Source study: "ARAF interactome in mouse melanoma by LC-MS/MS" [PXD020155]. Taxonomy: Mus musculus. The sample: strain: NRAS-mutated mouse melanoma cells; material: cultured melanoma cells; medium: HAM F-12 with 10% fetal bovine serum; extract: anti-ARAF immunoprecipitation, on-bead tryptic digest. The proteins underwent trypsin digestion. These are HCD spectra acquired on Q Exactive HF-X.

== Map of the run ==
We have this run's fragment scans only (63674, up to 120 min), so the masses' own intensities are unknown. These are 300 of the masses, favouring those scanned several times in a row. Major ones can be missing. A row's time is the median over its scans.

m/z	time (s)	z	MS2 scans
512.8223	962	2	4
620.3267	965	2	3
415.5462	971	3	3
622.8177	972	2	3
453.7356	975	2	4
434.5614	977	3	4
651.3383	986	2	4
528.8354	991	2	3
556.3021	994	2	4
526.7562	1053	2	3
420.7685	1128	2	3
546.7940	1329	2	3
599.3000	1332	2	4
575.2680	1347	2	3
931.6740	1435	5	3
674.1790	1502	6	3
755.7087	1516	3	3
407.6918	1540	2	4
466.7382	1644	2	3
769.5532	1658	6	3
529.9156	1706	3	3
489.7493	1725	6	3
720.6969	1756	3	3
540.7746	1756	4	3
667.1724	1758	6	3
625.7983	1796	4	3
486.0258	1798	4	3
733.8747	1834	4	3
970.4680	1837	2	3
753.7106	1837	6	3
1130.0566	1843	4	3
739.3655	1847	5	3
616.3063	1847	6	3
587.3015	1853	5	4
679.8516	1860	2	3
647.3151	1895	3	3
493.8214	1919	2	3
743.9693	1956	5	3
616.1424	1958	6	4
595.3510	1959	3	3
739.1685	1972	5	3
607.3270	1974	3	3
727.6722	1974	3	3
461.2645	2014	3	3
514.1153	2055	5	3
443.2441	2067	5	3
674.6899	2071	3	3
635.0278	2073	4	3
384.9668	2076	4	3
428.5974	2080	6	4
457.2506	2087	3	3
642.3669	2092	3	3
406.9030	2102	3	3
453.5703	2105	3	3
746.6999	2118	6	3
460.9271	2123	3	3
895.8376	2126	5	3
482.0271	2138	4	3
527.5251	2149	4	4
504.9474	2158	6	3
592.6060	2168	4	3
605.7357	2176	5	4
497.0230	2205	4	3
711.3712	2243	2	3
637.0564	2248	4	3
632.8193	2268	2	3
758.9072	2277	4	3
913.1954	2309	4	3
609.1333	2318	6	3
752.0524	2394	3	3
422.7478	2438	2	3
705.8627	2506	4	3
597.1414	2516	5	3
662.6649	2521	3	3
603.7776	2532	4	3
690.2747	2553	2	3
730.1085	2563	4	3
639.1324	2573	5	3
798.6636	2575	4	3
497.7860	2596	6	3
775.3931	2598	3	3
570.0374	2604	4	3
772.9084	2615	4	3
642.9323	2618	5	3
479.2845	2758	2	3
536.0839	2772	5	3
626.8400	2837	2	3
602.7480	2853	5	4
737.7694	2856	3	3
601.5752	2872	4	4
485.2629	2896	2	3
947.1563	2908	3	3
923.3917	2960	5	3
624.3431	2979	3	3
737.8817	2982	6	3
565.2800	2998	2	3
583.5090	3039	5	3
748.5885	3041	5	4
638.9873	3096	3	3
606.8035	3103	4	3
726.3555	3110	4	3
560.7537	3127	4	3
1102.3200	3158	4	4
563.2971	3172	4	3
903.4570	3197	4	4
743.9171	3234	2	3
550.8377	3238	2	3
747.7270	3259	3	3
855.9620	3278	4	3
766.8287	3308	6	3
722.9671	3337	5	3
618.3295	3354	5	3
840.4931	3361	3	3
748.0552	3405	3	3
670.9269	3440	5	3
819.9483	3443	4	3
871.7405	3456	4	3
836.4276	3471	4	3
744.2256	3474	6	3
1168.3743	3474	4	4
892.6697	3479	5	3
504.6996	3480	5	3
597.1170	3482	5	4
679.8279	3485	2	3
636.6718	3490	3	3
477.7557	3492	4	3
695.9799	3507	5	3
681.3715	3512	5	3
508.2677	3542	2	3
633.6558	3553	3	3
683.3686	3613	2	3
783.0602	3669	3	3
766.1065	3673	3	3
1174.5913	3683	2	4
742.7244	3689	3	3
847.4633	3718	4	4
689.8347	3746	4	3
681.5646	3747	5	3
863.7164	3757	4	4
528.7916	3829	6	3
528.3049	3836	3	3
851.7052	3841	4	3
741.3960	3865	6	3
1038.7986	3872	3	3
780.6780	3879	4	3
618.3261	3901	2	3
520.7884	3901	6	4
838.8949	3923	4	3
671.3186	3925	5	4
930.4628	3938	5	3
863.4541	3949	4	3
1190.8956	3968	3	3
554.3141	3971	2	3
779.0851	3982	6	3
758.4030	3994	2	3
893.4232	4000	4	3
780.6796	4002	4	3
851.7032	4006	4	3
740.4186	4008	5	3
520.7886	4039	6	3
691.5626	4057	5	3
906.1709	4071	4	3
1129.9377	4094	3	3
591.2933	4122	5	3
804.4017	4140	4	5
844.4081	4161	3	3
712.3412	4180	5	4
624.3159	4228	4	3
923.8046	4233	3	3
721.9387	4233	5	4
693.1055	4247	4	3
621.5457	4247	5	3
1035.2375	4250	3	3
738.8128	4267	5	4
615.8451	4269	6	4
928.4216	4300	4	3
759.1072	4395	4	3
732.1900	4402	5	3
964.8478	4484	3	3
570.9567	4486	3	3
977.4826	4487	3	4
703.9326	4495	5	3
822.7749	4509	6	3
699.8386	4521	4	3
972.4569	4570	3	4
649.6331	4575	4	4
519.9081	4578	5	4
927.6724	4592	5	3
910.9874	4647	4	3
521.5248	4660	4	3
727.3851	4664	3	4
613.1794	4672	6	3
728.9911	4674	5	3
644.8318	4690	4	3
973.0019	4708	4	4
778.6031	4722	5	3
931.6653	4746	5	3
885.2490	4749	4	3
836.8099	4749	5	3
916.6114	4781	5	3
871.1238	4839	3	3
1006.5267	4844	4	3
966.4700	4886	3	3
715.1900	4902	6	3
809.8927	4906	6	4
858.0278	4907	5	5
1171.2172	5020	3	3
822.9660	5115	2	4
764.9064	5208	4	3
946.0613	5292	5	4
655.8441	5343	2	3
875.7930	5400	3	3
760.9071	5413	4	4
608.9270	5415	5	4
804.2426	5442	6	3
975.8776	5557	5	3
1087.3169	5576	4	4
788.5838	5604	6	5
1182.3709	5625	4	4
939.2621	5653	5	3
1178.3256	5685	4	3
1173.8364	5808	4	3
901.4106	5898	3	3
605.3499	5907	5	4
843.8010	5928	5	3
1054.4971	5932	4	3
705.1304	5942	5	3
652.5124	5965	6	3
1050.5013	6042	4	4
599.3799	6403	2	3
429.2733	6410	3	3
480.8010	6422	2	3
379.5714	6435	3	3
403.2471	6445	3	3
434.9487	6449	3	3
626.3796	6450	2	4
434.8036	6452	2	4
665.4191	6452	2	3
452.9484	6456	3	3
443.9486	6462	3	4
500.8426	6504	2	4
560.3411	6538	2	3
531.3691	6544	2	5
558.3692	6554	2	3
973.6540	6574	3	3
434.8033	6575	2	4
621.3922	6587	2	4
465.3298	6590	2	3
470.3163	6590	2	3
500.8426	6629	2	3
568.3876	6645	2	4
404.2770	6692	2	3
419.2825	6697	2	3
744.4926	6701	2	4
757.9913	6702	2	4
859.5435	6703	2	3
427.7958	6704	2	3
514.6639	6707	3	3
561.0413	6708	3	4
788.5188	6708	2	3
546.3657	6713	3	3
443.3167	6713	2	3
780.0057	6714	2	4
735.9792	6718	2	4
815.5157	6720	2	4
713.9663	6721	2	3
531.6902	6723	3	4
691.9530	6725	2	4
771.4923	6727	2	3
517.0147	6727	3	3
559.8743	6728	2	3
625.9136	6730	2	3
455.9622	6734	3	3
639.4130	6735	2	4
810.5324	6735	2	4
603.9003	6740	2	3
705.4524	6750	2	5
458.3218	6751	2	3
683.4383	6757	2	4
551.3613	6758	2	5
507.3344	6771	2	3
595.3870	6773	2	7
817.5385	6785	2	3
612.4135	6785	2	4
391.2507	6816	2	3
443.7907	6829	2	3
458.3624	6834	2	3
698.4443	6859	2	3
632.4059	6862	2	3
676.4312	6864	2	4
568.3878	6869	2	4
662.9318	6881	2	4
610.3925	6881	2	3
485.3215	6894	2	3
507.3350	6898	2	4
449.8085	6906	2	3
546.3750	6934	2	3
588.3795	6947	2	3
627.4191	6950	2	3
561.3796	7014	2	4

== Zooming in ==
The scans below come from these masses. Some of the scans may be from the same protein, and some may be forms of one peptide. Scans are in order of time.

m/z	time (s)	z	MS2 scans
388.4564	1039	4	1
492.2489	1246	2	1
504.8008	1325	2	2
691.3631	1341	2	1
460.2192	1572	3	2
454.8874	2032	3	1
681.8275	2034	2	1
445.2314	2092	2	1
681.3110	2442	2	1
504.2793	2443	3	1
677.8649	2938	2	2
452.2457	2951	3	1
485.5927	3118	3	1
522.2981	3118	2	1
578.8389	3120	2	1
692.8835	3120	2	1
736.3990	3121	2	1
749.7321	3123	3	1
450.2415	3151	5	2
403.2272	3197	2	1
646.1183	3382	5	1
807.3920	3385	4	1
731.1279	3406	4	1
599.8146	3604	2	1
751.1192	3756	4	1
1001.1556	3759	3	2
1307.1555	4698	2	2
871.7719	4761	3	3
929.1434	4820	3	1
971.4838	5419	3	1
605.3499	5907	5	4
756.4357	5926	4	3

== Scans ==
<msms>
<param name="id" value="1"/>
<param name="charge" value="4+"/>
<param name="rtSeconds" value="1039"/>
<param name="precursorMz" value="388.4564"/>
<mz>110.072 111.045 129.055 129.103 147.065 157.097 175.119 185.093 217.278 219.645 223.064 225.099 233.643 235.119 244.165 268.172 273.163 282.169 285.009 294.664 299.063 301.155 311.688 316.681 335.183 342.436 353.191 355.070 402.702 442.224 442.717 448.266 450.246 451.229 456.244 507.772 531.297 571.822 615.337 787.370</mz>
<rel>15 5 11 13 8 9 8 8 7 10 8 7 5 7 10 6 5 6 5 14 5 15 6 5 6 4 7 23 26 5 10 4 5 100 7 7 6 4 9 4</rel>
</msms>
Annotated peaks: 110.072 -> H immonium, 157.097 -> a2, 175.119 -> y1, 185.093 -> b2, 225.099 -> internal HS, 235.119 -> internal PH, 294.664 -> y4 2+, 301.155 -> y7 3+, 316.681 -> b6-H2O 2+, 335.183 -> internal HSK-H2O, 342.436 -> y11 4+, 353.191 -> internal HSK, 402.702 -> y6 2+, 442.224 -> y7-H2O 2+, 442.717 -> y7-NH3 2+, 450.246 -> internal PHSK, 451.229 -> y7 2+, 456.244 -> y11 3+, 507.772 -> y8 2+, 571.822 -> y9 2+, 615.337 -> y10 2+, 787.370 -> y6-NH3
Plausible peptides:
1. SPHSKLPSEQRER [99%]
Source protein: Serine/threonine-protein kinase A-Raf (Araf, P04627)

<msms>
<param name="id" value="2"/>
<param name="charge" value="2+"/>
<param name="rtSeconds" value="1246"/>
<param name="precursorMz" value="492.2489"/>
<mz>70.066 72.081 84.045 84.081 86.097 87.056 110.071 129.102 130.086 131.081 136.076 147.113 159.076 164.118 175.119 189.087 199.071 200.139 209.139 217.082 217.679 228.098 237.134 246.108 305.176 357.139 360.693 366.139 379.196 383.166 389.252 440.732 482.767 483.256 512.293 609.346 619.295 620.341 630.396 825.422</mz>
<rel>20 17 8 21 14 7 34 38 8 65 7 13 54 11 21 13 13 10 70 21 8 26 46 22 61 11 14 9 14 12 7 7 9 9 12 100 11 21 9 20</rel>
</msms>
Annotated peaks: 70.066 -> P immonium, 84.045 -> E-H2O immonium, 86.097 -> L/I immonium, 110.071 -> H immonium, 131.081 -> a2, 159.076 -> b2, 175.119 -> y1, 189.087 -> internal SE-CO, 199.071 -> internal SE-H2O, 217.082 -> internal SE, 228.098 -> b3-H2O, 246.108 -> b3, 305.176 -> y5 2+, 357.139 -> b4-H2O, 360.693 -> y6-H2O 2+, 512.293 -> y4, 609.346 -> y5, 825.422 -> y7
Plausible peptides:
1. SASEPSLHR [99%]
Source protein: Serine/threonine-protein kinase A-Raf (Araf, P04627) (or a close relative)

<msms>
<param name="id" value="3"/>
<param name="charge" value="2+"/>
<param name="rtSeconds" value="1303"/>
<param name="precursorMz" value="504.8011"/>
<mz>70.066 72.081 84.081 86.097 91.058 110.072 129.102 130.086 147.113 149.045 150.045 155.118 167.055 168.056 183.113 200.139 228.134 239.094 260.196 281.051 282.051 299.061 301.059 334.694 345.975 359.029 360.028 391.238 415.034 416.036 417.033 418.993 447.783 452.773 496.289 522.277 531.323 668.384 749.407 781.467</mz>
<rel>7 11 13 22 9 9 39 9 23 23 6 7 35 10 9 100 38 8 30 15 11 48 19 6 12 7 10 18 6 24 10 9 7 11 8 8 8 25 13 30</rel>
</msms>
Annotated peaks: 84.081 -> K-NH3 immonium, 86.097 -> L/I immonium, 110.072 -> H immonium, 129.102 -> y1-H2O, 130.086 -> y1-NH3, 147.113 -> y1, 200.139 -> a2, 228.134 -> b2, 260.196 -> y2, 334.694 -> y5 2+, 391.238 -> y6 2+, 447.783 -> y7 2+, 496.289 -> precursor-NH3 2+, 522.277 -> internal IHRD, 531.323 -> y4, 668.384 -> y5, 749.407 -> b6, 781.467 -> y6
Plausible peptides:
1. NIIHRDLK [99%]
Source protein: Serine/threonine-protein kinase A-Raf (Araf, P04627) (or a close relative)

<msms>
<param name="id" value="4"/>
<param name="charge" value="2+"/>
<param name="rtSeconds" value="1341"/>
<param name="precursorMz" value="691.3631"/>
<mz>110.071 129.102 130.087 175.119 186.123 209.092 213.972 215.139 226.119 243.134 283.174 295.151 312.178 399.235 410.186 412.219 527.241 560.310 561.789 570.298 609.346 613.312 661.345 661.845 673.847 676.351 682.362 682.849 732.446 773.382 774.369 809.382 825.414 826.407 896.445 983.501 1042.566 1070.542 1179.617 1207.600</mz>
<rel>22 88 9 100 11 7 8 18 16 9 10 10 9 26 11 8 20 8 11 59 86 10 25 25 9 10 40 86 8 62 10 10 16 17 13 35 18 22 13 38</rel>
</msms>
Compared with scan 2, this peptide measures about 398.23 Da heavier. Shared peaks include scan 2's y1, y5 and y7.
Annotated peaks: 110.071 -> H immonium, 175.119 -> y1, 215.139 -> a2, 243.134 -> b2, 295.151 -> y2-NH3, 312.178 -> y2, 399.235 -> b3, 561.789 -> y10-NH3 2+, 570.298 -> y10 2+, 609.346 -> y5, 682.362 -> precursor-H2O 2+, 682.849 -> precursor-NH3 2+, 773.382 -> b7, 825.414 -> y7, 896.445 -> y8, 983.501 -> y9, 1070.542 -> b10, 1179.617 -> a11, 1207.600 -> b11
Plausible peptides:
1. IERSASEPSLHR [99%]
Source protein: Serine/threonine-protein kinase A-Raf (Araf, P04627)

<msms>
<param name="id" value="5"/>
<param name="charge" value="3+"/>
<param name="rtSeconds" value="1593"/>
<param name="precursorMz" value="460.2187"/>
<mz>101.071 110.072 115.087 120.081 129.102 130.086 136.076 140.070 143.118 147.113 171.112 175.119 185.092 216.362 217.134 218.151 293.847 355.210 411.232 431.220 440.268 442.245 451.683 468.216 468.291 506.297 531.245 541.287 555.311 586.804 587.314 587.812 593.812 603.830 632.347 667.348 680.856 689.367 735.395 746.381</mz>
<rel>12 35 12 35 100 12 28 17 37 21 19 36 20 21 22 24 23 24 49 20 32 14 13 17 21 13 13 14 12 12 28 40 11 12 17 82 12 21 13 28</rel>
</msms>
Annotated peaks: 101.071 -> a1, 110.072 -> H immonium, 129.102 -> y1-H2O, 130.086 -> y1-NH3, 136.076 -> Y immonium, 147.113 -> y1, 218.151 -> y2, 355.210 -> y3, 468.216 -> b5-H2O, 468.291 -> y4, 531.245 -> y9-NH3 2+, 746.381 -> y6
Plausible peptides:
1. QTAQGM[+15.9949]DYLHAK [90%]
Source protein: Serine/threonine-protein kinase A-Raf (Araf, P04627) (or a close relative)

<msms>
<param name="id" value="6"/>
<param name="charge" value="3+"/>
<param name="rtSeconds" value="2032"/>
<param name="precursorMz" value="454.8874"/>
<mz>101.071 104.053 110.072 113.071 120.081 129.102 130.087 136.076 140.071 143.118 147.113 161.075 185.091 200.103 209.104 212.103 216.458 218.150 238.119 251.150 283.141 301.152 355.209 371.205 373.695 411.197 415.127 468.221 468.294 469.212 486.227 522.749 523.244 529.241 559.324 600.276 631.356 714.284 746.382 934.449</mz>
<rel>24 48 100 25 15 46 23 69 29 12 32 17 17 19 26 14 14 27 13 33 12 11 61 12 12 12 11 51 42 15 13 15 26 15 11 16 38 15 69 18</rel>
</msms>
Relative to scan 5, this peptide measures about 15.99 Da lighter. The peaks in common include scan 5's y1, y2, y3, y4 and y6.
Annotated peaks: 101.071 -> a1, 104.053 -> M immonium, 110.072 -> H immonium, 129.102 -> y1-H2O, 130.087 -> y1-NH3, 136.076 -> Y immonium, 147.113 -> y1, 200.103 -> internal AQ, 209.104 -> internal HA, 212.103 -> b2-H2O, 218.150 -> y2, 251.150 -> internal LH, 283.141 -> b3-H2O, 301.152 -> b3, 355.209 -> y3, 373.695 -> y6 2+, 411.197 -> b4-H2O, 468.221 -> b5-H2O, 468.294 -> y4, 486.227 -> b5, 522.749 -> y9-H2O 2+, 523.244 -> y9-NH3 2+, 529.241 -> internal DYLH, 631.356 -> y5, 714.284 -> b7-H2O, 746.382 -> y6, 934.449 -> y8
Plausible peptides:
1. QTAQGMDYLHAK [99%]
Source protein: Serine/threonine-protein kinase A-Raf (Araf, P04627) (or a close relative)

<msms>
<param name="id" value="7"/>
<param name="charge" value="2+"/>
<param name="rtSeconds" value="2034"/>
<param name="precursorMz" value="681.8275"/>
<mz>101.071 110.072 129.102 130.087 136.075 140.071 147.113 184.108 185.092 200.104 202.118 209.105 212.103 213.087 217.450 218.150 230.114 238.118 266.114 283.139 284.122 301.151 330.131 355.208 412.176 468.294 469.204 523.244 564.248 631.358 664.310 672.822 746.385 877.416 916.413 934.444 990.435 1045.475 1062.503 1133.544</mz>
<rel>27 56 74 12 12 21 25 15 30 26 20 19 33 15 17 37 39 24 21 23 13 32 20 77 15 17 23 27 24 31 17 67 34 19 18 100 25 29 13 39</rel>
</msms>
The same neutral mass as scan 6, in a different charge state and at about the same time. The peaks in common include that scan's b3, y1, y2, y3, y4, y5, y6 and y8.
Annotated peaks: 101.071 -> a1, 110.072 -> H immonium, 129.102 -> y1-H2O, 130.087 -> y1-NH3, 136.075 -> Y immonium, 147.113 -> y1, 200.104 -> internal AQ, 202.118 -> a2, 209.105 -> internal HA, 212.103 -> b2-H2O, 213.087 -> b2-NH3, 218.150 -> y2, 230.114 -> b2, 283.139 -> b3-H2O, 284.122 -> b3-NH3, 301.151 -> b3, 355.208 -> y3, 468.294 -> y4, 469.204 -> b5-NH3, 523.244 -> y9-NH3 2+, 564.248 -> b10-H2O 2+, 631.358 -> y5, 672.822 -> precursor-H2O 2+, 746.385 -> y6, 877.416 -> y7, 934.444 -> y8, 990.435 -> b9-H2O, 1045.475 -> y9-NH3, 1062.503 -> y9, 1133.544 -> y10
Plausible peptides:
1. QTAQGMDYLHAK [99%]
Source protein: Serine/threonine-protein kinase A-Raf (Araf, P04627) (or a close relative)

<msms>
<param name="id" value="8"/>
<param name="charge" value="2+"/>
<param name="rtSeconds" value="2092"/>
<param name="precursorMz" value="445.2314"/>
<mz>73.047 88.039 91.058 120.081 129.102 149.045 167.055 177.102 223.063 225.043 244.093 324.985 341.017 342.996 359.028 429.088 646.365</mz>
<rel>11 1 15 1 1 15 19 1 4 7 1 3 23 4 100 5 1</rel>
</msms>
Annotated peaks: nothing assigned
Plausible peptides: not identified

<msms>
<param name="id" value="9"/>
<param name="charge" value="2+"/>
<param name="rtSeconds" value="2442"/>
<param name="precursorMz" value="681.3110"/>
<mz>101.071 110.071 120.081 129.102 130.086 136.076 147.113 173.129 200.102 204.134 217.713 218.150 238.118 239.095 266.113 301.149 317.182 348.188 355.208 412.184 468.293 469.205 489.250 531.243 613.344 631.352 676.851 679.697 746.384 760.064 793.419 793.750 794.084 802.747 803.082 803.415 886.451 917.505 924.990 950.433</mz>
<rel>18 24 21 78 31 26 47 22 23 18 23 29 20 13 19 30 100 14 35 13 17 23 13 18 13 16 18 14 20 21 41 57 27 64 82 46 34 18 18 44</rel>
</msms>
Against scan 5, the neutral mass is about 17.03 Da lighter. The peaks in common include scan 5's y1, y2, y3, y4 and y6.
Annotated peaks: 101.071 -> Q immonium, 110.071 -> H immonium, 129.102 -> y1-H2O, 130.086 -> y1-NH3, 136.076 -> Y immonium, 147.113 -> y1, 218.150 -> y2, 266.113 -> b3-H2O, 301.149 -> internal TAQ, 355.208 -> y3, 412.184 -> b4, 468.293 -> y4, 469.205 -> b5, 531.243 -> y9-NH3 2+, 631.352 -> y5, 746.384 -> y6, 950.433 -> y8
Plausible peptides:
1. [-17.0265]-QTAQGM[+15.9949]DYLHAK [99%]
Source protein: Serine/threonine-protein kinase A-Raf (Araf, P04627) (or a close relative)

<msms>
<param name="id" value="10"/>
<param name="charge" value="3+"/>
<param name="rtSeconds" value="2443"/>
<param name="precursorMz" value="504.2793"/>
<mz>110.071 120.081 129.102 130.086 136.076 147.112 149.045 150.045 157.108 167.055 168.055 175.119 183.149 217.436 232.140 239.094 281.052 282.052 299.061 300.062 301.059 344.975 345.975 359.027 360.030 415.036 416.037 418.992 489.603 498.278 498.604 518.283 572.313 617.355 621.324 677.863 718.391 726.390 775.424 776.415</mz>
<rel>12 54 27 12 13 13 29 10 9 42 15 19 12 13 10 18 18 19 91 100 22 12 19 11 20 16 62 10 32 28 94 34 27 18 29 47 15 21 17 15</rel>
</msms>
Annotated peaks: 120.081 -> F immonium, 157.108 -> y1-H2O, 175.119 -> y1, 232.140 -> y2, 498.278 -> precursor-H2O 3+, 498.604 -> precursor-NH3 3+, 518.283 -> y4-NH3, 572.313 -> b6, 617.355 -> y5-NH3, 621.324 -> y12 2+, 677.863 -> y13 2+, 718.391 -> y6-NH3, 775.424 -> y7-NH3
Plausible peptides:
1. RIGTGSFGTVFRGR [90%]
Source protein: Serine/threonine-protein kinase A-Raf (Araf, P04627)

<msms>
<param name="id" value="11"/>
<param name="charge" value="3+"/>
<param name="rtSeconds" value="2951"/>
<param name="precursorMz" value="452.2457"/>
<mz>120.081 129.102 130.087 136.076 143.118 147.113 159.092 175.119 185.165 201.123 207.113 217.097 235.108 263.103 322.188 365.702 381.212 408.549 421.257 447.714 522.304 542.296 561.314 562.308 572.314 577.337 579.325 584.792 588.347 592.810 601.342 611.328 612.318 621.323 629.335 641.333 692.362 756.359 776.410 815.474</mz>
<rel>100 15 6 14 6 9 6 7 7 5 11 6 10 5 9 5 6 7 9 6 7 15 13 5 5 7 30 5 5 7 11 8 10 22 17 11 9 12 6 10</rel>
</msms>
Annotated peaks: 120.081 -> F immonium, 143.118 -> a2, 175.119 -> y1, 542.296 -> y10 2+, 562.308 -> b11 2+, 592.810 -> y11 2+, 612.318 -> y12-H2O 2+, 621.323 -> y12 2+
Plausible peptides:
1. IGTGSFGTVFRGR [90%]
Source protein: Serine/threonine-protein kinase A-Raf (Araf, P04627)

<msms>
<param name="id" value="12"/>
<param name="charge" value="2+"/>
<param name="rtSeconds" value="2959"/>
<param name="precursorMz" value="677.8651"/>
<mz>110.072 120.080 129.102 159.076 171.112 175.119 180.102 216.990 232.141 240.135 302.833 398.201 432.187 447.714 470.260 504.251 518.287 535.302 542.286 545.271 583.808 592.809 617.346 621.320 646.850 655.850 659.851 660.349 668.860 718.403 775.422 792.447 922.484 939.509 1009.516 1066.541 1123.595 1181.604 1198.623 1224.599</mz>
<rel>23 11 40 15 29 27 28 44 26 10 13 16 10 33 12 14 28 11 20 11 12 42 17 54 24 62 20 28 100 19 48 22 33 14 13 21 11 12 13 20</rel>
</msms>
Same neutral mass as scan 11, in a different charge state and at about the same time. Recurring here: scan 11's y1, y10 2+, y11 2+ and y12 2+.
Annotated peaks: 120.080 -> F immonium, 159.076 -> internal GT, 171.112 -> b2, 175.119 -> y1, 232.141 -> y2, 398.201 -> b5-H2O, 470.260 -> y8 2+, 518.287 -> y4-NH3, 535.302 -> y4, 542.286 -> y10 2+, 545.271 -> b6-H2O, 583.808 -> y11-H2O 2+, 592.809 -> y11 2+, 617.346 -> y5-NH3, 621.320 -> y12 2+, 668.860 -> precursor-H2O 2+, 718.403 -> y6-NH3, 775.422 -> y7-NH3, 792.447 -> y7, 922.484 -> y8-NH3, 939.509 -> y8, 1009.516 -> y9-NH3, 1066.541 -> y10-NH3, 1123.595 -> b11, 1224.599 -> y12-NH3
Plausible peptides:
1. IGTGSFGTVFRGR [99%]
Source protein: Serine/threonine-protein kinase A-Raf (Araf, P04627)

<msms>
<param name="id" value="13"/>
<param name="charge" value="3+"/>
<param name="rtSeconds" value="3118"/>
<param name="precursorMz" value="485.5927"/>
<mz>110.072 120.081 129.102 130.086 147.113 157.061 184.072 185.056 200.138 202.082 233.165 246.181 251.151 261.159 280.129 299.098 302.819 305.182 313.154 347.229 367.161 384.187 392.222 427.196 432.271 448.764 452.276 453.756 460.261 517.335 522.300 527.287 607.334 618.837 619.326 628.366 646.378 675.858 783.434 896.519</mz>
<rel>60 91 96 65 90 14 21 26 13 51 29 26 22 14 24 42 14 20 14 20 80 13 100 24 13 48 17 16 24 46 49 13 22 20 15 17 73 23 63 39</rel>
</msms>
Annotated peaks: 110.072 -> H immonium, 120.081 -> F immonium, 129.102 -> y1-H2O, 130.086 -> y1-NH3, 147.113 -> y1, 184.072 -> b2-H2O, 185.056 -> b2-NH3, 202.082 -> b2, 233.165 -> internal IF-CO, 246.181 -> y2, 251.151 -> internal LH, 261.159 -> internal IF, 299.098 -> b3, 347.229 -> y3, 392.222 -> y7 2+, 448.764 -> y8 2+, 517.335 -> y5, 522.300 -> y9 2+, 618.837 -> y11-NH3 2+, 628.366 -> y6-H2O, 646.378 -> y6, 675.858 -> y12-NH3 2+, 783.434 -> y7, 896.519 -> y8
Plausible peptides:
1. SNN[-17.0265]IFLHEGLTVK [75%]
Source protein: Serine/threonine-protein kinase A-Raf (Araf, P04627) (or a close relative), if the peptide is right

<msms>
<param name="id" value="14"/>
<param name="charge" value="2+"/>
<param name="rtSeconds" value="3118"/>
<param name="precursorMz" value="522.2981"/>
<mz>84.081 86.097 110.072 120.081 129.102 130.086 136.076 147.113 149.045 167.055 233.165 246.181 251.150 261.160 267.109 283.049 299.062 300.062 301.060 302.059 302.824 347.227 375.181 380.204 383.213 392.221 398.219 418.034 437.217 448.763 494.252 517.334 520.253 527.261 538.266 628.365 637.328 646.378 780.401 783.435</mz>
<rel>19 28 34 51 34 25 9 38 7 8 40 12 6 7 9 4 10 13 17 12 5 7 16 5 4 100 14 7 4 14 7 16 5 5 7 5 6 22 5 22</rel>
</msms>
Annotated peaks: 84.081 -> K-NH3 immonium, 86.097 -> L/I immonium, 110.072 -> H immonium, 120.081 -> F immonium, 129.102 -> y1-H2O, 130.086 -> y1-NH3, 147.113 -> y1, 233.165 -> a2, 246.181 -> y2, 251.150 -> internal LH, 261.160 -> b2, 267.109 -> internal HE, 347.227 -> y3, 380.204 -> b3-H2O, 383.213 -> y7-H2O 2+, 392.221 -> y7 2+, 398.219 -> b3, 437.217 -> internal LHEG, 448.763 -> y8 2+, 517.334 -> y5, 527.261 -> b4, 628.365 -> y6-H2O, 646.378 -> y6, 780.401 -> b7-H2O, 783.435 -> y7
Plausible peptides:
1. FLHEGLTVK [99%]
Source protein: Serine/threonine-protein kinase A-Raf (Araf, P04627) (or a close relative)

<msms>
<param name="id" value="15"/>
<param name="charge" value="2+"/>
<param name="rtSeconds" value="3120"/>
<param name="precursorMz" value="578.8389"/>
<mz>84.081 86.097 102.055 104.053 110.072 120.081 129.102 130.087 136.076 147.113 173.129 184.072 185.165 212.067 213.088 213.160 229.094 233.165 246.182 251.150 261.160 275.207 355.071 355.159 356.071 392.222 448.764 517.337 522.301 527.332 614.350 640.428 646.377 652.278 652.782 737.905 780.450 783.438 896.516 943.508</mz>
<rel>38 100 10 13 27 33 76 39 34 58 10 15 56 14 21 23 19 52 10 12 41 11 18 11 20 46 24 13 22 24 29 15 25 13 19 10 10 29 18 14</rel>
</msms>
Relative to scan 14, this peptide measures about 113.08 Da heavier. Shared peaks include scan 14's y1, y2, y5, y6, y7, y7 2+ and y8 2+.
Annotated peaks: 84.081 -> K-NH3 immonium, 86.097 -> L/I immonium, 102.055 -> E immonium, 110.072 -> H immonium, 120.081 -> F immonium, 129.102 -> y1-H2O, 130.087 -> y1-NH3, 147.113 -> y1, 233.165 -> a2, 246.182 -> y2, 251.150 -> internal LH, 261.160 -> b2, 392.222 -> y7 2+, 448.764 -> y8 2+, 517.337 -> y5, 522.301 -> y9 2+, 646.377 -> y6, 783.438 -> y7, 896.516 -> y8
Plausible peptides:
1. IFLHEGLTVK [99%]
Source protein: Serine/threonine-protein kinase A-Raf (Araf, P04627) (or a close relative)

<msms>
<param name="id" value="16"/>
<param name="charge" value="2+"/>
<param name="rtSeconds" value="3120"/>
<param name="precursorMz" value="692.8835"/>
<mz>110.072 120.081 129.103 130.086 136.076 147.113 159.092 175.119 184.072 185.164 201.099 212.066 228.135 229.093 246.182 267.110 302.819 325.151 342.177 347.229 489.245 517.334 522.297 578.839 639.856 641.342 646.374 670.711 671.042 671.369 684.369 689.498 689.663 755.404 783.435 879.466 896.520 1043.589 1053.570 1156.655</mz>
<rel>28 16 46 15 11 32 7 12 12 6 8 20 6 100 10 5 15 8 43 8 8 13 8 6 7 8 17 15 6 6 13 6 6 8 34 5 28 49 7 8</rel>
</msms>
Relative to scan 15, this peptide measures about 228.09 Da heavier. Recurring here: scan 15's y1, y2, y5, y6, y7, y8 and y9 2+. Shifted by that mass: that scan's b2 to 489.245 (b4 here).
Annotated peaks: 110.072 -> H immonium, 120.081 -> F immonium, 129.103 -> y1-H2O, 130.086 -> y1-NH3, 147.113 -> y1, 201.099 -> a2, 212.066 -> b2-NH3, 228.135 -> internal NI, 229.093 -> b2, 246.182 -> y2, 267.110 -> internal HE, 325.151 -> b3-NH3, 342.177 -> b3, 347.229 -> y3, 489.245 -> b4, 517.334 -> y5, 522.297 -> y9 2+, 578.839 -> y10 2+, 646.374 -> y6, 684.369 -> precursor-NH3 2+, 783.435 -> y7, 896.520 -> y8, 1043.589 -> y9
Plausible peptides:
1. NNIFLHEGLTVK [99%]
Source protein: Serine/threonine-protein kinase A-Raf (Araf, P04627) (or a close relative)

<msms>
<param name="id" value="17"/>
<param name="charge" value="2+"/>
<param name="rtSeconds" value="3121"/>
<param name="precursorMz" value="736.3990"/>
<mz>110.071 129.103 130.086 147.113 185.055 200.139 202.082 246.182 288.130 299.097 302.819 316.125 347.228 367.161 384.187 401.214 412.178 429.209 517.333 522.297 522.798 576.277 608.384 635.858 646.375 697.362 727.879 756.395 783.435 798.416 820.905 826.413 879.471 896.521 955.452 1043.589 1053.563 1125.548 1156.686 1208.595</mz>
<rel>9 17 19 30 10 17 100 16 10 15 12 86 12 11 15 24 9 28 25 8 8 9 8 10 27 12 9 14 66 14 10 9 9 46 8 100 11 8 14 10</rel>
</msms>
Against scan 16, this peptide measures about 87.03 Da heavier. The peaks in common include that scan's y2, y3, y5, y6, y7, y8, y9 and y9 2+. Shifted by that mass: scan 16's b2 to 316.125 (b3 here), b3 to 429.209 (b4 here), b4 to 576.277 (b5 here).
Annotated peaks: 110.071 -> H immonium, 129.103 -> y1-H2O, 130.086 -> y1-NH3, 147.113 -> y1, 185.055 -> b2-NH3, 202.082 -> b2, 246.182 -> y2, 288.130 -> a3, 299.097 -> b3-NH3, 316.125 -> b3, 347.228 -> y3, 401.214 -> a4, 412.178 -> b4-NH3, 429.209 -> b4, 517.333 -> y5, 522.297 -> y9 2+, 522.798 -> y9 2+ M+1, 576.277 -> b5, 635.858 -> y11 2+, 646.375 -> y6, 727.879 -> precursor-NH3 2+, 783.435 -> y7, 826.413 -> b7, 896.521 -> y8, 955.452 -> b8, 1043.589 -> y9, 1156.686 -> y10, 1208.595 -> b11-H2O
Plausible peptides:
1. SNNIFLHEGLTVK [99%]
Source protein: Serine/threonine-protein kinase A-Raf (Araf, P04627) (or a close relative)

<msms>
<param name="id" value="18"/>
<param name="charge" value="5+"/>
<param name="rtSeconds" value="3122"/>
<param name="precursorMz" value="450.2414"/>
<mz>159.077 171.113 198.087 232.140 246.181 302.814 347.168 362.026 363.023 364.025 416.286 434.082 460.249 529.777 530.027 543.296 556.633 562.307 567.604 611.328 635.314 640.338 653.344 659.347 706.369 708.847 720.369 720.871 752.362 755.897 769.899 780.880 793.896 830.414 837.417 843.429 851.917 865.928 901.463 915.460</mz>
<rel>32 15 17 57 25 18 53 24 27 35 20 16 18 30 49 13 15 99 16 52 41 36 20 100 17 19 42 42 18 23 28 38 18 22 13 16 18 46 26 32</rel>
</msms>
Annotated peaks: 171.113 -> b2, 246.181 -> y2, 416.286 -> y4, 543.296 -> y14 3+, 611.328 -> y16 3+, 640.338 -> y17 3+, 659.347 -> y18 3+
Plausible peptides:
1. IGTGSFGTVFRGRWHGDVAVK [90%]
Source protein: Serine/threonine-protein kinase A-Raf (Araf, P04627)

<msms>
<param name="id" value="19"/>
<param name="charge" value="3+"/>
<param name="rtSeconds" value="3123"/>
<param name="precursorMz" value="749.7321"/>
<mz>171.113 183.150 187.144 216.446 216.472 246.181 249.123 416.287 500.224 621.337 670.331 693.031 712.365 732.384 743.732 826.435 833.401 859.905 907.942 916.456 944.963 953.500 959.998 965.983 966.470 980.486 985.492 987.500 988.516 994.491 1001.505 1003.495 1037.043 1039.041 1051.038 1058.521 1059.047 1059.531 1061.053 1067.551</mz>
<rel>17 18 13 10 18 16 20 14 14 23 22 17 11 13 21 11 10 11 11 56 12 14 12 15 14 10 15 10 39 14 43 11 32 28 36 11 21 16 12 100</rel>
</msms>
The same neutral mass as scan 18, in a different charge state and at about the same time. The peaks in common include that scan's b2, y2 and y4.
Annotated peaks: 171.113 -> b2, 246.181 -> y2, 416.287 -> y4, 693.031 -> y19 3+, 743.732 -> precursor-H2O 3+, 907.942 -> b17-NH3 2+, 916.456 -> b17 2+, 959.998 -> y17 2+, 965.983 -> b18 2+, 988.516 -> y18 2+, 1001.505 -> b19 2+, 1039.041 -> y19 2+, 1051.038 -> b20 2+, 1059.047 -> y20-NH3 2+, 1067.551 -> y20 2+
Plausible peptides:
1. IGTGSFGTVFRGRWHGDVAVK [90%]
Source protein: Serine/threonine-protein kinase A-Raf (Araf, P04627)

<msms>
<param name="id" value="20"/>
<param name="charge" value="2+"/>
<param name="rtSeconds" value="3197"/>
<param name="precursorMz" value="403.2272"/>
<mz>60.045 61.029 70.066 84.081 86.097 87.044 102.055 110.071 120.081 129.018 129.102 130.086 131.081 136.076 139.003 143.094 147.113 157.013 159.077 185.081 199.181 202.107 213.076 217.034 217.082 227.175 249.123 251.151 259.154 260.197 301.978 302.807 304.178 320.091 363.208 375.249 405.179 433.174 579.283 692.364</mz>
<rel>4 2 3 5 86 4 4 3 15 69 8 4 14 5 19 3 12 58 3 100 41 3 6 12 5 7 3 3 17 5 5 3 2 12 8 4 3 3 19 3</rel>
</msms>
Annotated peaks: 84.081 -> K-NH3 immonium, 86.097 -> L/I immonium, 129.102 -> y1-H2O, 130.086 -> y1-NH3, 147.113 -> y1, 199.181 -> a2, 227.175 -> b2, 260.197 -> y2, 320.091 -> internal TDC, 363.208 -> y3, 433.174 -> internal LTDC, 579.283 -> y5, 692.364 -> y6
Plausible peptides:
1. LLTDCLK [99%]
Source protein: Serine/threonine-protein kinase A-Raf (Araf, P04627)

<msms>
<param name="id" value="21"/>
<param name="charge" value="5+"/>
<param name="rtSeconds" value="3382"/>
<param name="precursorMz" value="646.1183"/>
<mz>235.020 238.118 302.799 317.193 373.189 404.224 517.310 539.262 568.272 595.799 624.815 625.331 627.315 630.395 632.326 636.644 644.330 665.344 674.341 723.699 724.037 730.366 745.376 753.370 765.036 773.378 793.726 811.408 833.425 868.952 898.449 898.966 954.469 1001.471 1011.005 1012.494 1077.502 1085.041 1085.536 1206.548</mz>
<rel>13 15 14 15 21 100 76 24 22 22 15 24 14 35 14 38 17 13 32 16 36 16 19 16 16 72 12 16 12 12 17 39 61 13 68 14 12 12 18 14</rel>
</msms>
Annotated peaks: 317.193 -> y3, 404.224 -> y4, 517.310 -> y5, 595.799 -> b11-NH3 2+, 627.315 -> b6-NH3, 630.395 -> y6, 636.644 -> b17 3+, 644.330 -> b6, 674.341 -> b18 3+, 730.366 -> b20 3+, 773.378 -> b7, 954.469 -> b17 2+, 1001.471 -> y16-H2O 2+, 1011.005 -> b18 2+, 1206.548 -> y9
Plausible peptides:
1. IERSASEPSLHRTQADELPAC[+305.0682]LLSAAR [40%]
Source protein: Serine/threonine-protein kinase A-Raf (Araf, P04627), if the peptide is right

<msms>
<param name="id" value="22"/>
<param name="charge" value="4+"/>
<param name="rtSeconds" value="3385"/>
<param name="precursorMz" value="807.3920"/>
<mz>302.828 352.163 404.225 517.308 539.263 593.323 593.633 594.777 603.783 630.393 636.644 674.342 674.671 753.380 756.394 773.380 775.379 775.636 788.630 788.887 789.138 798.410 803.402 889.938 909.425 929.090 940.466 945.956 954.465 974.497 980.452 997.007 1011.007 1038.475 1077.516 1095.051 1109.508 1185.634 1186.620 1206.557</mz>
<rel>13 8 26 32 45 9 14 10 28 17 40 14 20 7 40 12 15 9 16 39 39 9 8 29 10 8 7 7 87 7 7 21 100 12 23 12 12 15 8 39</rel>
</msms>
Annotated peaks: 404.225 -> y4, 517.308 -> y5, 593.633 -> b16 3+, 594.777 -> y9-H2O 2+, 603.783 -> y9 2+, 630.393 -> y6, 636.644 -> b17 3+, 674.342 -> b18 3+, 674.671 -> b18 3+ M+1, 773.380 -> b7, 889.938 -> b16 2+, 945.956 -> b17-NH3 2+, 954.465 -> b17 2+, 1011.007 -> b18 2+, 1038.475 -> y7, 1095.051 -> b20 2+, 1109.508 -> y8, 1206.557 -> y9
Plausible peptides:
1. IERSASEPSLHRTQADELPAC[+305.0682]LLSAAR [40%]
Source protein: Serine/threonine-protein kinase A-Raf (Araf, P04627), if the peptide is right

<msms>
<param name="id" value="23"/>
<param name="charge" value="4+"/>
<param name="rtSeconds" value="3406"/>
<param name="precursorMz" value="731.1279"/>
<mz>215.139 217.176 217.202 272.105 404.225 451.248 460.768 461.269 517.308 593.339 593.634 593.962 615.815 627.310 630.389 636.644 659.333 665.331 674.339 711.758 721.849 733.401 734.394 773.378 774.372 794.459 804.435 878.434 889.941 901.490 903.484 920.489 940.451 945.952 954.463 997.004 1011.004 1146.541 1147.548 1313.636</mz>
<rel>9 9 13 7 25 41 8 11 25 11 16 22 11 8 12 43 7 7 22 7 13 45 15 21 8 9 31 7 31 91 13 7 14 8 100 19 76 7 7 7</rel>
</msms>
Annotated peaks: 215.139 -> a2, 272.105 -> internal PAC, 404.225 -> y4, 451.248 -> y9 2+, 517.308 -> y5, 593.634 -> b16 3+, 627.310 -> b6-NH3, 630.389 -> y6, 636.644 -> b17 3+, 674.339 -> b18 3+, 733.401 -> y7, 773.378 -> b7, 804.435 -> y8, 889.941 -> b16 2+, 901.490 -> y9, 945.952 -> b17-NH3 2+, 954.463 -> b17 2+, 1011.004 -> b18 2+
Plausible peptides:
1. IERSASEPSLHRTQADELPACLLSAAR [90%]
Source protein: Serine/threonine-protein kinase A-Raf (Araf, P04627)

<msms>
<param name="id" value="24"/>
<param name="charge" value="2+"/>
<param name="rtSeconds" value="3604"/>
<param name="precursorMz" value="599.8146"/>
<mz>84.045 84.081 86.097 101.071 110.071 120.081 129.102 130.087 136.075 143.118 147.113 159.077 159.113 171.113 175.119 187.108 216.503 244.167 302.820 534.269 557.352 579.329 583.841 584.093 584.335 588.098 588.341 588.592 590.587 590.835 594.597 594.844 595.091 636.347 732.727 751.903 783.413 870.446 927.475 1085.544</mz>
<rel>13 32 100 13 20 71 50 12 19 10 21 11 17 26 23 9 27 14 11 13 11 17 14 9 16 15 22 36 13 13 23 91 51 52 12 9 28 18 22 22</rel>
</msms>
Against scan 12, this peptide measures about 156.10 Da lighter. The peaks in common include that scan's b2. Moved by the same mass: scan 12's y7 to 636.347 (y6 here), y8 to 783.413 (y7 here).
Annotated peaks: 86.097 -> L/I immonium, 120.081 -> F immonium, 143.118 -> a2, 171.113 -> b2, 244.167 -> a3, 534.269 -> y11-H2O 2+, 579.329 -> y5, 636.347 -> y6, 783.413 -> y7, 870.446 -> y8, 927.475 -> y9, 1085.544 -> y11
Plausible peptides:
1. IGTGSFGTVFRG [99%]
Source protein: Serine/threonine-protein kinase A-Raf (Araf, P04627)

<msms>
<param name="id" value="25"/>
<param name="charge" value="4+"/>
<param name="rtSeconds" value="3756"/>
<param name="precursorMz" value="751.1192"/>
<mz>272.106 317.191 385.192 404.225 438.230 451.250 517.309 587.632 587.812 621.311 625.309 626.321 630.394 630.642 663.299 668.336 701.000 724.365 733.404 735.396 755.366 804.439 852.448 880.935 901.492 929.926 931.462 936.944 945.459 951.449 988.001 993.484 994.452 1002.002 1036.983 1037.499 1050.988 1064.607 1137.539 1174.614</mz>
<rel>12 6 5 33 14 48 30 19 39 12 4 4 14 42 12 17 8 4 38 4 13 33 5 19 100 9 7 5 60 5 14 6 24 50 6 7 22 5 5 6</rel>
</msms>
Annotated peaks: 272.106 -> internal PAC, 317.191 -> y3, 385.192 -> internal LPAC, 404.225 -> y4, 451.250 -> y9 2+, 517.309 -> y5, 621.311 -> y12-NH3 2+, 626.321 -> b6-H3PO4, 630.394 -> y6, 663.299 -> b17 3+, 701.000 -> b18 3+, 733.404 -> y7, 755.366 -> b7-H3PO4, 804.439 -> y8, 880.935 -> b16-H3PO4 2+, 901.492 -> y9, 929.926 -> b16 2+, 945.459 -> b17-H3PO4 2+, 994.452 -> b17 2+, 1002.002 -> b18-H3PO4 2+, 1050.988 -> b18 2+, 1137.539 -> b21-H3PO4 2+
Plausible peptides:
1. IERSAS[+79.9663]EPSLHRTQADELPACLLSAAR [45%]
2. IERS[+79.9663]ASEPSLHRTQADELPACLLSAAR [35%]
The peaks do not settle the modification site.
Source protein: Serine/threonine-protein kinase A-Raf (Araf, P04627), if the peptide is right

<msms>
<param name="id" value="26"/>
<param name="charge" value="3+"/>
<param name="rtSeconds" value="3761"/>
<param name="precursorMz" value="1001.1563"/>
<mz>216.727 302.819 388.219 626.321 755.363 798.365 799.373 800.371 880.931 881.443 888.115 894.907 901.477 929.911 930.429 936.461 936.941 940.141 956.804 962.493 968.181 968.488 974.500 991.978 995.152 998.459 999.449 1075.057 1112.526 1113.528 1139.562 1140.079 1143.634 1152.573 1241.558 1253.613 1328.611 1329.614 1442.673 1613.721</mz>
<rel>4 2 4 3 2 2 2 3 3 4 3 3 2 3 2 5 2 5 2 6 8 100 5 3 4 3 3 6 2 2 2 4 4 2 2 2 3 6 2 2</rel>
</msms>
Annotated peaks: 626.321 -> b6-H3PO4, 755.363 -> b7-H3PO4, 880.931 -> b16-H3PO4 2+, 901.477 -> y9, 929.911 -> b16 2+, 968.488 -> precursor-H3PO4 3+, 974.500 -> y18-NH3 2+, 995.152 -> precursor-H2O 3+, 1075.057 -> y20 2+, 1139.562 -> y21 2+
Plausible peptides:
1. IERSAS[+79.9663]EPSLHRTQADELPACLLSAAR [35%]
2. IERS[+79.9663]ASEPSLHRTQADELPACLLSAAR [25%]
The peaks do not settle the modification site.
Source protein: Serine/threonine-protein kinase A-Raf (Araf, P04627), if the peptide is right

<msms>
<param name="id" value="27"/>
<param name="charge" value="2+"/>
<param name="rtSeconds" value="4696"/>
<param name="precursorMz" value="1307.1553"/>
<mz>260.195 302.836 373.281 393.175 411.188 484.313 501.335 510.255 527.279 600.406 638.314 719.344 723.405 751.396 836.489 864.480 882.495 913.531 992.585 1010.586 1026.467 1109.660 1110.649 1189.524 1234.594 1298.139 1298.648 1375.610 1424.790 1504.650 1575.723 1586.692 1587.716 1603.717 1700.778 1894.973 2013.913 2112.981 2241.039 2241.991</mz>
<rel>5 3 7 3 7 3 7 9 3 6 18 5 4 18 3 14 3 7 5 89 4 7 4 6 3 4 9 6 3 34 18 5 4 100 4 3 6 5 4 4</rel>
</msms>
Annotated peaks: 260.195 -> y2, 373.281 -> y3, 411.188 -> internal PPSE, 484.313 -> y4-NH3, 501.335 -> y4, 510.255 -> internal PPSEV, 600.406 -> y5, 638.314 -> internal PPSEVQ, 719.344 -> b6, 913.531 -> y8, 992.585 -> y9-H2O, 1010.586 -> y9, 1026.467 -> b9, 1109.660 -> y10, 1189.524 -> b10, 1298.139 -> precursor-H2O 2+, 1298.648 -> precursor-NH3 2+, 1375.610 -> b11, 1424.790 -> y12, 1504.650 -> b12, 1575.723 -> a13, 1586.692 -> b13-NH3, 1603.717 -> b13, 1700.778 -> b14, 1894.973 -> y16, 2013.913 -> b17, 2112.981 -> b18, 2241.039 -> b19
Plausible peptides:
1. NLGYRDSGYYWEVPPSEVQLLK [99%]
Source protein: Serine/threonine-protein kinase A-Raf (Araf, P04627)

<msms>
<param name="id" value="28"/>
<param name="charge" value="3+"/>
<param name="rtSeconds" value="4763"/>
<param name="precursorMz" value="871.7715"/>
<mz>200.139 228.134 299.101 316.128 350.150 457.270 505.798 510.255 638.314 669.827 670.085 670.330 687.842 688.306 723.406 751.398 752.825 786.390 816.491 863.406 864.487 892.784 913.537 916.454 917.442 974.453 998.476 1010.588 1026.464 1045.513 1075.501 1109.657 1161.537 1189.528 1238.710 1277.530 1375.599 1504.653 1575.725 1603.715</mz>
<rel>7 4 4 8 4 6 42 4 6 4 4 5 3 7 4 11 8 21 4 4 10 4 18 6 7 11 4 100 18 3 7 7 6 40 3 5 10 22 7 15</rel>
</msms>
Same neutral mass as scan 27, at another charge. The peaks in common include that scan's b9, b10, b11, b12, b13, y8, y9 and y10.
Annotated peaks: 200.139 -> a2, 228.134 -> b2, 316.128 -> internal WE, 350.150 -> internal YW, 457.270 -> y8 2+, 505.798 -> y9 2+, 510.255 -> internal PPSEV, 638.314 -> internal PPSEVQ, 688.306 -> b11 2+, 752.825 -> b12 2+, 816.491 -> y7, 863.406 -> b8, 913.537 -> y8, 998.476 -> a9, 1010.588 -> y9, 1026.464 -> b9, 1109.657 -> y10, 1161.537 -> a10, 1189.528 -> b10, 1238.710 -> y11, 1375.599 -> b11, 1504.653 -> b12, 1575.725 -> a13, 1603.715 -> b13
Plausible peptides:
1. NLGYRDSGYYWEVPPSEVQLLK [90%]
Source protein: Serine/threonine-protein kinase A-Raf (Araf, P04627)

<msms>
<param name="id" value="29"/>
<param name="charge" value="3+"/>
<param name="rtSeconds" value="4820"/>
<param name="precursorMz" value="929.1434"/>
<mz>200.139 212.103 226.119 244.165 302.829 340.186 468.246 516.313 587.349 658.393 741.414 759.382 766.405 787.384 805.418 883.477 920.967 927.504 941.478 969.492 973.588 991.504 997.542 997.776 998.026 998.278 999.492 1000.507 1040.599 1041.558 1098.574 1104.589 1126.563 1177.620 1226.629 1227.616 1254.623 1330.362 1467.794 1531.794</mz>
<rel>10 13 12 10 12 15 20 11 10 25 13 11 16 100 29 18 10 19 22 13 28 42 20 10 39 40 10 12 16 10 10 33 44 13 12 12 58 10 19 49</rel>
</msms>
Annotated peaks: 226.119 -> internal QP, 340.186 -> internal PLE, 468.246 -> internal QPLE, 516.313 -> y4, 587.349 -> y5, 658.393 -> y6, 766.405 -> y14 2+, 787.384 -> b7, 805.418 -> y7, 927.504 -> y8-CH4SO, 991.504 -> y8, 1098.574 -> a10, 1104.589 -> y9, 1126.563 -> b10, 1226.629 -> a11, 1254.623 -> b11, 1467.794 -> y14-CH4SO, 1531.794 -> y14
Plausible peptides:
1. TRWSGAQPLEQPSGSVLWM[+15.9949]AAEVIR [90%]
Source protein: Serine/threonine-protein kinase A-Raf (Araf, P04627)

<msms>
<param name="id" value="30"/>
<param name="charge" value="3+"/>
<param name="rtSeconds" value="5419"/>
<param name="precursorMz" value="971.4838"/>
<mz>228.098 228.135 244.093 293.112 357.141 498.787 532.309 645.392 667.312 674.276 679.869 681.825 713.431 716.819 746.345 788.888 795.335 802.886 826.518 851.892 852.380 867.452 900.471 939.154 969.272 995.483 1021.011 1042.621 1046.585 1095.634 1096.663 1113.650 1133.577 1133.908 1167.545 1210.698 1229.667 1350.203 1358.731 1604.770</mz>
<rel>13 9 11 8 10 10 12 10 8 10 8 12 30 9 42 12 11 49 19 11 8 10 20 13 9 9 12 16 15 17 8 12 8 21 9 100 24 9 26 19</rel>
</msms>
Annotated peaks: 228.098 -> b3-H3PO4, 357.141 -> b4-H3PO4, 681.825 -> b13-H3PO4 2+, 713.431 -> y7, 746.345 -> b14-H3PO4 2+, 795.335 -> b14 2+, 802.886 -> b15-H3PO4 2+, 826.518 -> y8, 851.892 -> b15 2+, 1042.621 -> y10, 1095.634 -> y11-H2O, 1113.650 -> y11, 1210.698 -> y12, 1229.667 -> y23 2+, 1350.203 -> b26-H3PO4 2+, 1604.770 -> b15-H3PO4
Plausible peptides:
1. SAS[+79.9663]EPSLHRTQADELPACLLSAARLVP [45%]
2. S[+79.9663]ASEPSLHRTQADELPACLLSAARLVP [40%]
The peaks do not settle the modification site.
Source protein: Serine/threonine-protein kinase A-Raf (Araf, P04627)

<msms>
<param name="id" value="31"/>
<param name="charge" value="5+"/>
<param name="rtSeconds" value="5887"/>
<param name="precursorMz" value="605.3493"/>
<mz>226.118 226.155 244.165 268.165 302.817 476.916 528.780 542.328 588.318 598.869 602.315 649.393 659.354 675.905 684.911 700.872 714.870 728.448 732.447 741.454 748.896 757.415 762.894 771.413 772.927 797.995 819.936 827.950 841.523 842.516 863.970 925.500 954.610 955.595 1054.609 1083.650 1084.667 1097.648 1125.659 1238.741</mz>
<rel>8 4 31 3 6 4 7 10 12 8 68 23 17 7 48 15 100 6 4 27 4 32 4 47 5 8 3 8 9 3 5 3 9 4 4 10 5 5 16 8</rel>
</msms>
Annotated peaks: 226.118 -> internal PQ, 226.155 -> y2-H2O, 244.165 -> y2, 476.916 -> b11 3+, 528.780 -> b8 2+, 542.328 -> y9 2+, 598.869 -> y10 2+, 602.315 -> b9 2+, 649.393 -> y11 2+, 675.905 -> y12-H2O 2+, 684.911 -> y12 2+, 714.870 -> b11 2+, 732.447 -> y13-H2O 2+, 741.454 -> y13 2+, 762.894 -> b12-NH3 2+, 771.413 -> b12 2+, 797.995 -> y14 2+, 827.950 -> b13 2+, 841.523 -> y7, 954.610 -> y8, 1083.650 -> y9
Plausible peptides:
1. FQREERPLFPQILATIELLQRSLPK [99%]
Source protein: Serine/threonine-protein kinase A-Raf (Araf, P04627)

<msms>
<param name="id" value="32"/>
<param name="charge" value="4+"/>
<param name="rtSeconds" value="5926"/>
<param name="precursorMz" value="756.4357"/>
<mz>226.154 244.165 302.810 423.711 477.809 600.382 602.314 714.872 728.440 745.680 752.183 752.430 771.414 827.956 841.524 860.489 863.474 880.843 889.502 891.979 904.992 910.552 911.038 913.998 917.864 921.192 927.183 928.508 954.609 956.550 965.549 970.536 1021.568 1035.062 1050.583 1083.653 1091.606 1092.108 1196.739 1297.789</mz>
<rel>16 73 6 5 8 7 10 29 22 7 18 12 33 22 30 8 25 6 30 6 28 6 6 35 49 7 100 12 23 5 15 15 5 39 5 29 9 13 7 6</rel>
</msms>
The same neutral mass as scan 31, in a different charge state. Recurring here: that scan's b9 2+, b11 2+, b12 2+, b13 2+, y2, y7, y8 and y9.
Annotated peaks: 226.154 -> y2-H2O, 244.165 -> y2, 423.711 -> b6 2+, 477.809 -> y8 2+, 600.382 -> y5, 602.314 -> b9 2+, 714.872 -> b11 2+, 728.440 -> y6, 752.183 -> precursor-NH3 4+, 752.430 -> precursor-NH3 4+ M+1, 771.414 -> b12 2+, 827.956 -> b13 2+, 841.524 -> y7, 860.489 -> b21 3+, 863.474 -> b14 2+, 889.502 -> b22 3+, 904.992 -> b15-H2O 2+, 910.552 -> y16 2+, 913.998 -> b15 2+, 927.183 -> b23 3+, 954.609 -> y8, 970.536 -> b16 2+, 1035.062 -> b17 2+, 1083.653 -> y9, 1091.606 -> b18 2+, 1092.108 -> b18 2+ M+1, 1196.739 -> y10, 1297.789 -> y11
Plausible peptides:
1. FQREERPLFPQILATIELLQRSLPK [99%]
Source protein: Serine/threonine-protein kinase A-Raf (Araf, P04627)

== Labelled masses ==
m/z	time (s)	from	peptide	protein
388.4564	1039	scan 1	SPHSKLPSEQRER	Araf
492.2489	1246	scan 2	SASEPSLHR	Araf (or a close relative)
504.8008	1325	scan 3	NIIHRDLK	Araf (or a close relative)
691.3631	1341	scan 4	IERSASEPSLHR	Araf
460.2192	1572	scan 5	QTAQGM[+15.9949]DYLHAK	Araf (or a close relative)
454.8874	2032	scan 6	QTAQGMDYLHAK	Araf (or a close relative)
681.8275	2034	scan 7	QTAQGMDYLHAK	Araf (or a close relative)
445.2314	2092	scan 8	unknown	-
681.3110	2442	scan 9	[-17.0265]-QTAQGM[+15.9949]DYLHAK	Araf (or a close relative)
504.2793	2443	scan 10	RIGTGSFGTVFRGR	Araf
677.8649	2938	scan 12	IGTGSFGTVFRGR	Araf
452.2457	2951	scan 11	IGTGSFGTVFRGR	Araf
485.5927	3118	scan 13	SNN[-17.0265]IFLHEGLTVK (uncertain)	Araf (or a close relative), if the peptide is right
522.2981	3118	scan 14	FLHEGLTVK	Araf (or a close relative)
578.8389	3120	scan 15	IFLHEGLTVK	Araf (or a close relative)
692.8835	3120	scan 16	NNIFLHEGLTVK	Araf (or a close relative)
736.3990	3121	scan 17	SNNIFLHEGLTVK	Araf (or a close relative)
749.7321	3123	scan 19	IGTGSFGTVFRGRWHGDVAVK	Araf
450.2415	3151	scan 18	IGTGSFGTVFRGRWHGDVAVK	Araf
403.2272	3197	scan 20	LLTDCLK	Araf
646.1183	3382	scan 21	IERSASEPSLHRTQADELPAC[+305.0682]LLSAAR (only a guess)	Araf, if the peptide is right
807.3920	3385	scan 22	IERSASEPSLHRTQADELPAC[+305.0682]LLSAAR (only a guess)	Araf, if the peptide is right
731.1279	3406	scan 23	IERSASEPSLHRTQADELPACLLSAAR	Araf
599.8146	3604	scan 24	IGTGSFGTVFRG	Araf
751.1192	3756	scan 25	IERSAS[+79.9663]EPSLHRTQADELPACLLSAAR (only a guess)	Araf, if the peptide is right
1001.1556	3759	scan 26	IERSAS[+79.9663]EPSLHRTQADELPACLLSAAR (only a guess)	Araf, if the peptide is right
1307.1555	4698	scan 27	NLGYRDSGYYWEVPPSEVQLLK	Araf
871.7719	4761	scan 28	NLGYRDSGYYWEVPPSEVQLLK	Araf
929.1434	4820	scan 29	TRWSGAQPLEQPSGSVLWM[+15.9949]AAEVIR	Araf
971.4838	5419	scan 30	SAS[+79.9663]EPSLHRTQADELPACLLSAARLVP (site uncertain)	Araf
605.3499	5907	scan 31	FQREERPLFPQILATIELLQRSLPK	Araf
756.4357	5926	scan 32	FQREERPLFPQILATIELLQRSLPK	Araf

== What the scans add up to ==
- Scans 1, 2, 3, 4, 5, 6, 7, 9, 10, 11, 12, 14, 15, 16, 17, 18, 19, 20, 23, 24, 27, 28, 29, 30, 31 and 32: 19 peptides of Serine/threonine-protein kinase A-Raf (Araf, P04627). These scans cover residues 267-279, 291-334, 410-442, 453-477 and 543-604 of its 604 residues. 7 of the peptides could also come from a close relative. Scans 13, 21, 22, 25 and 26 may belong here too.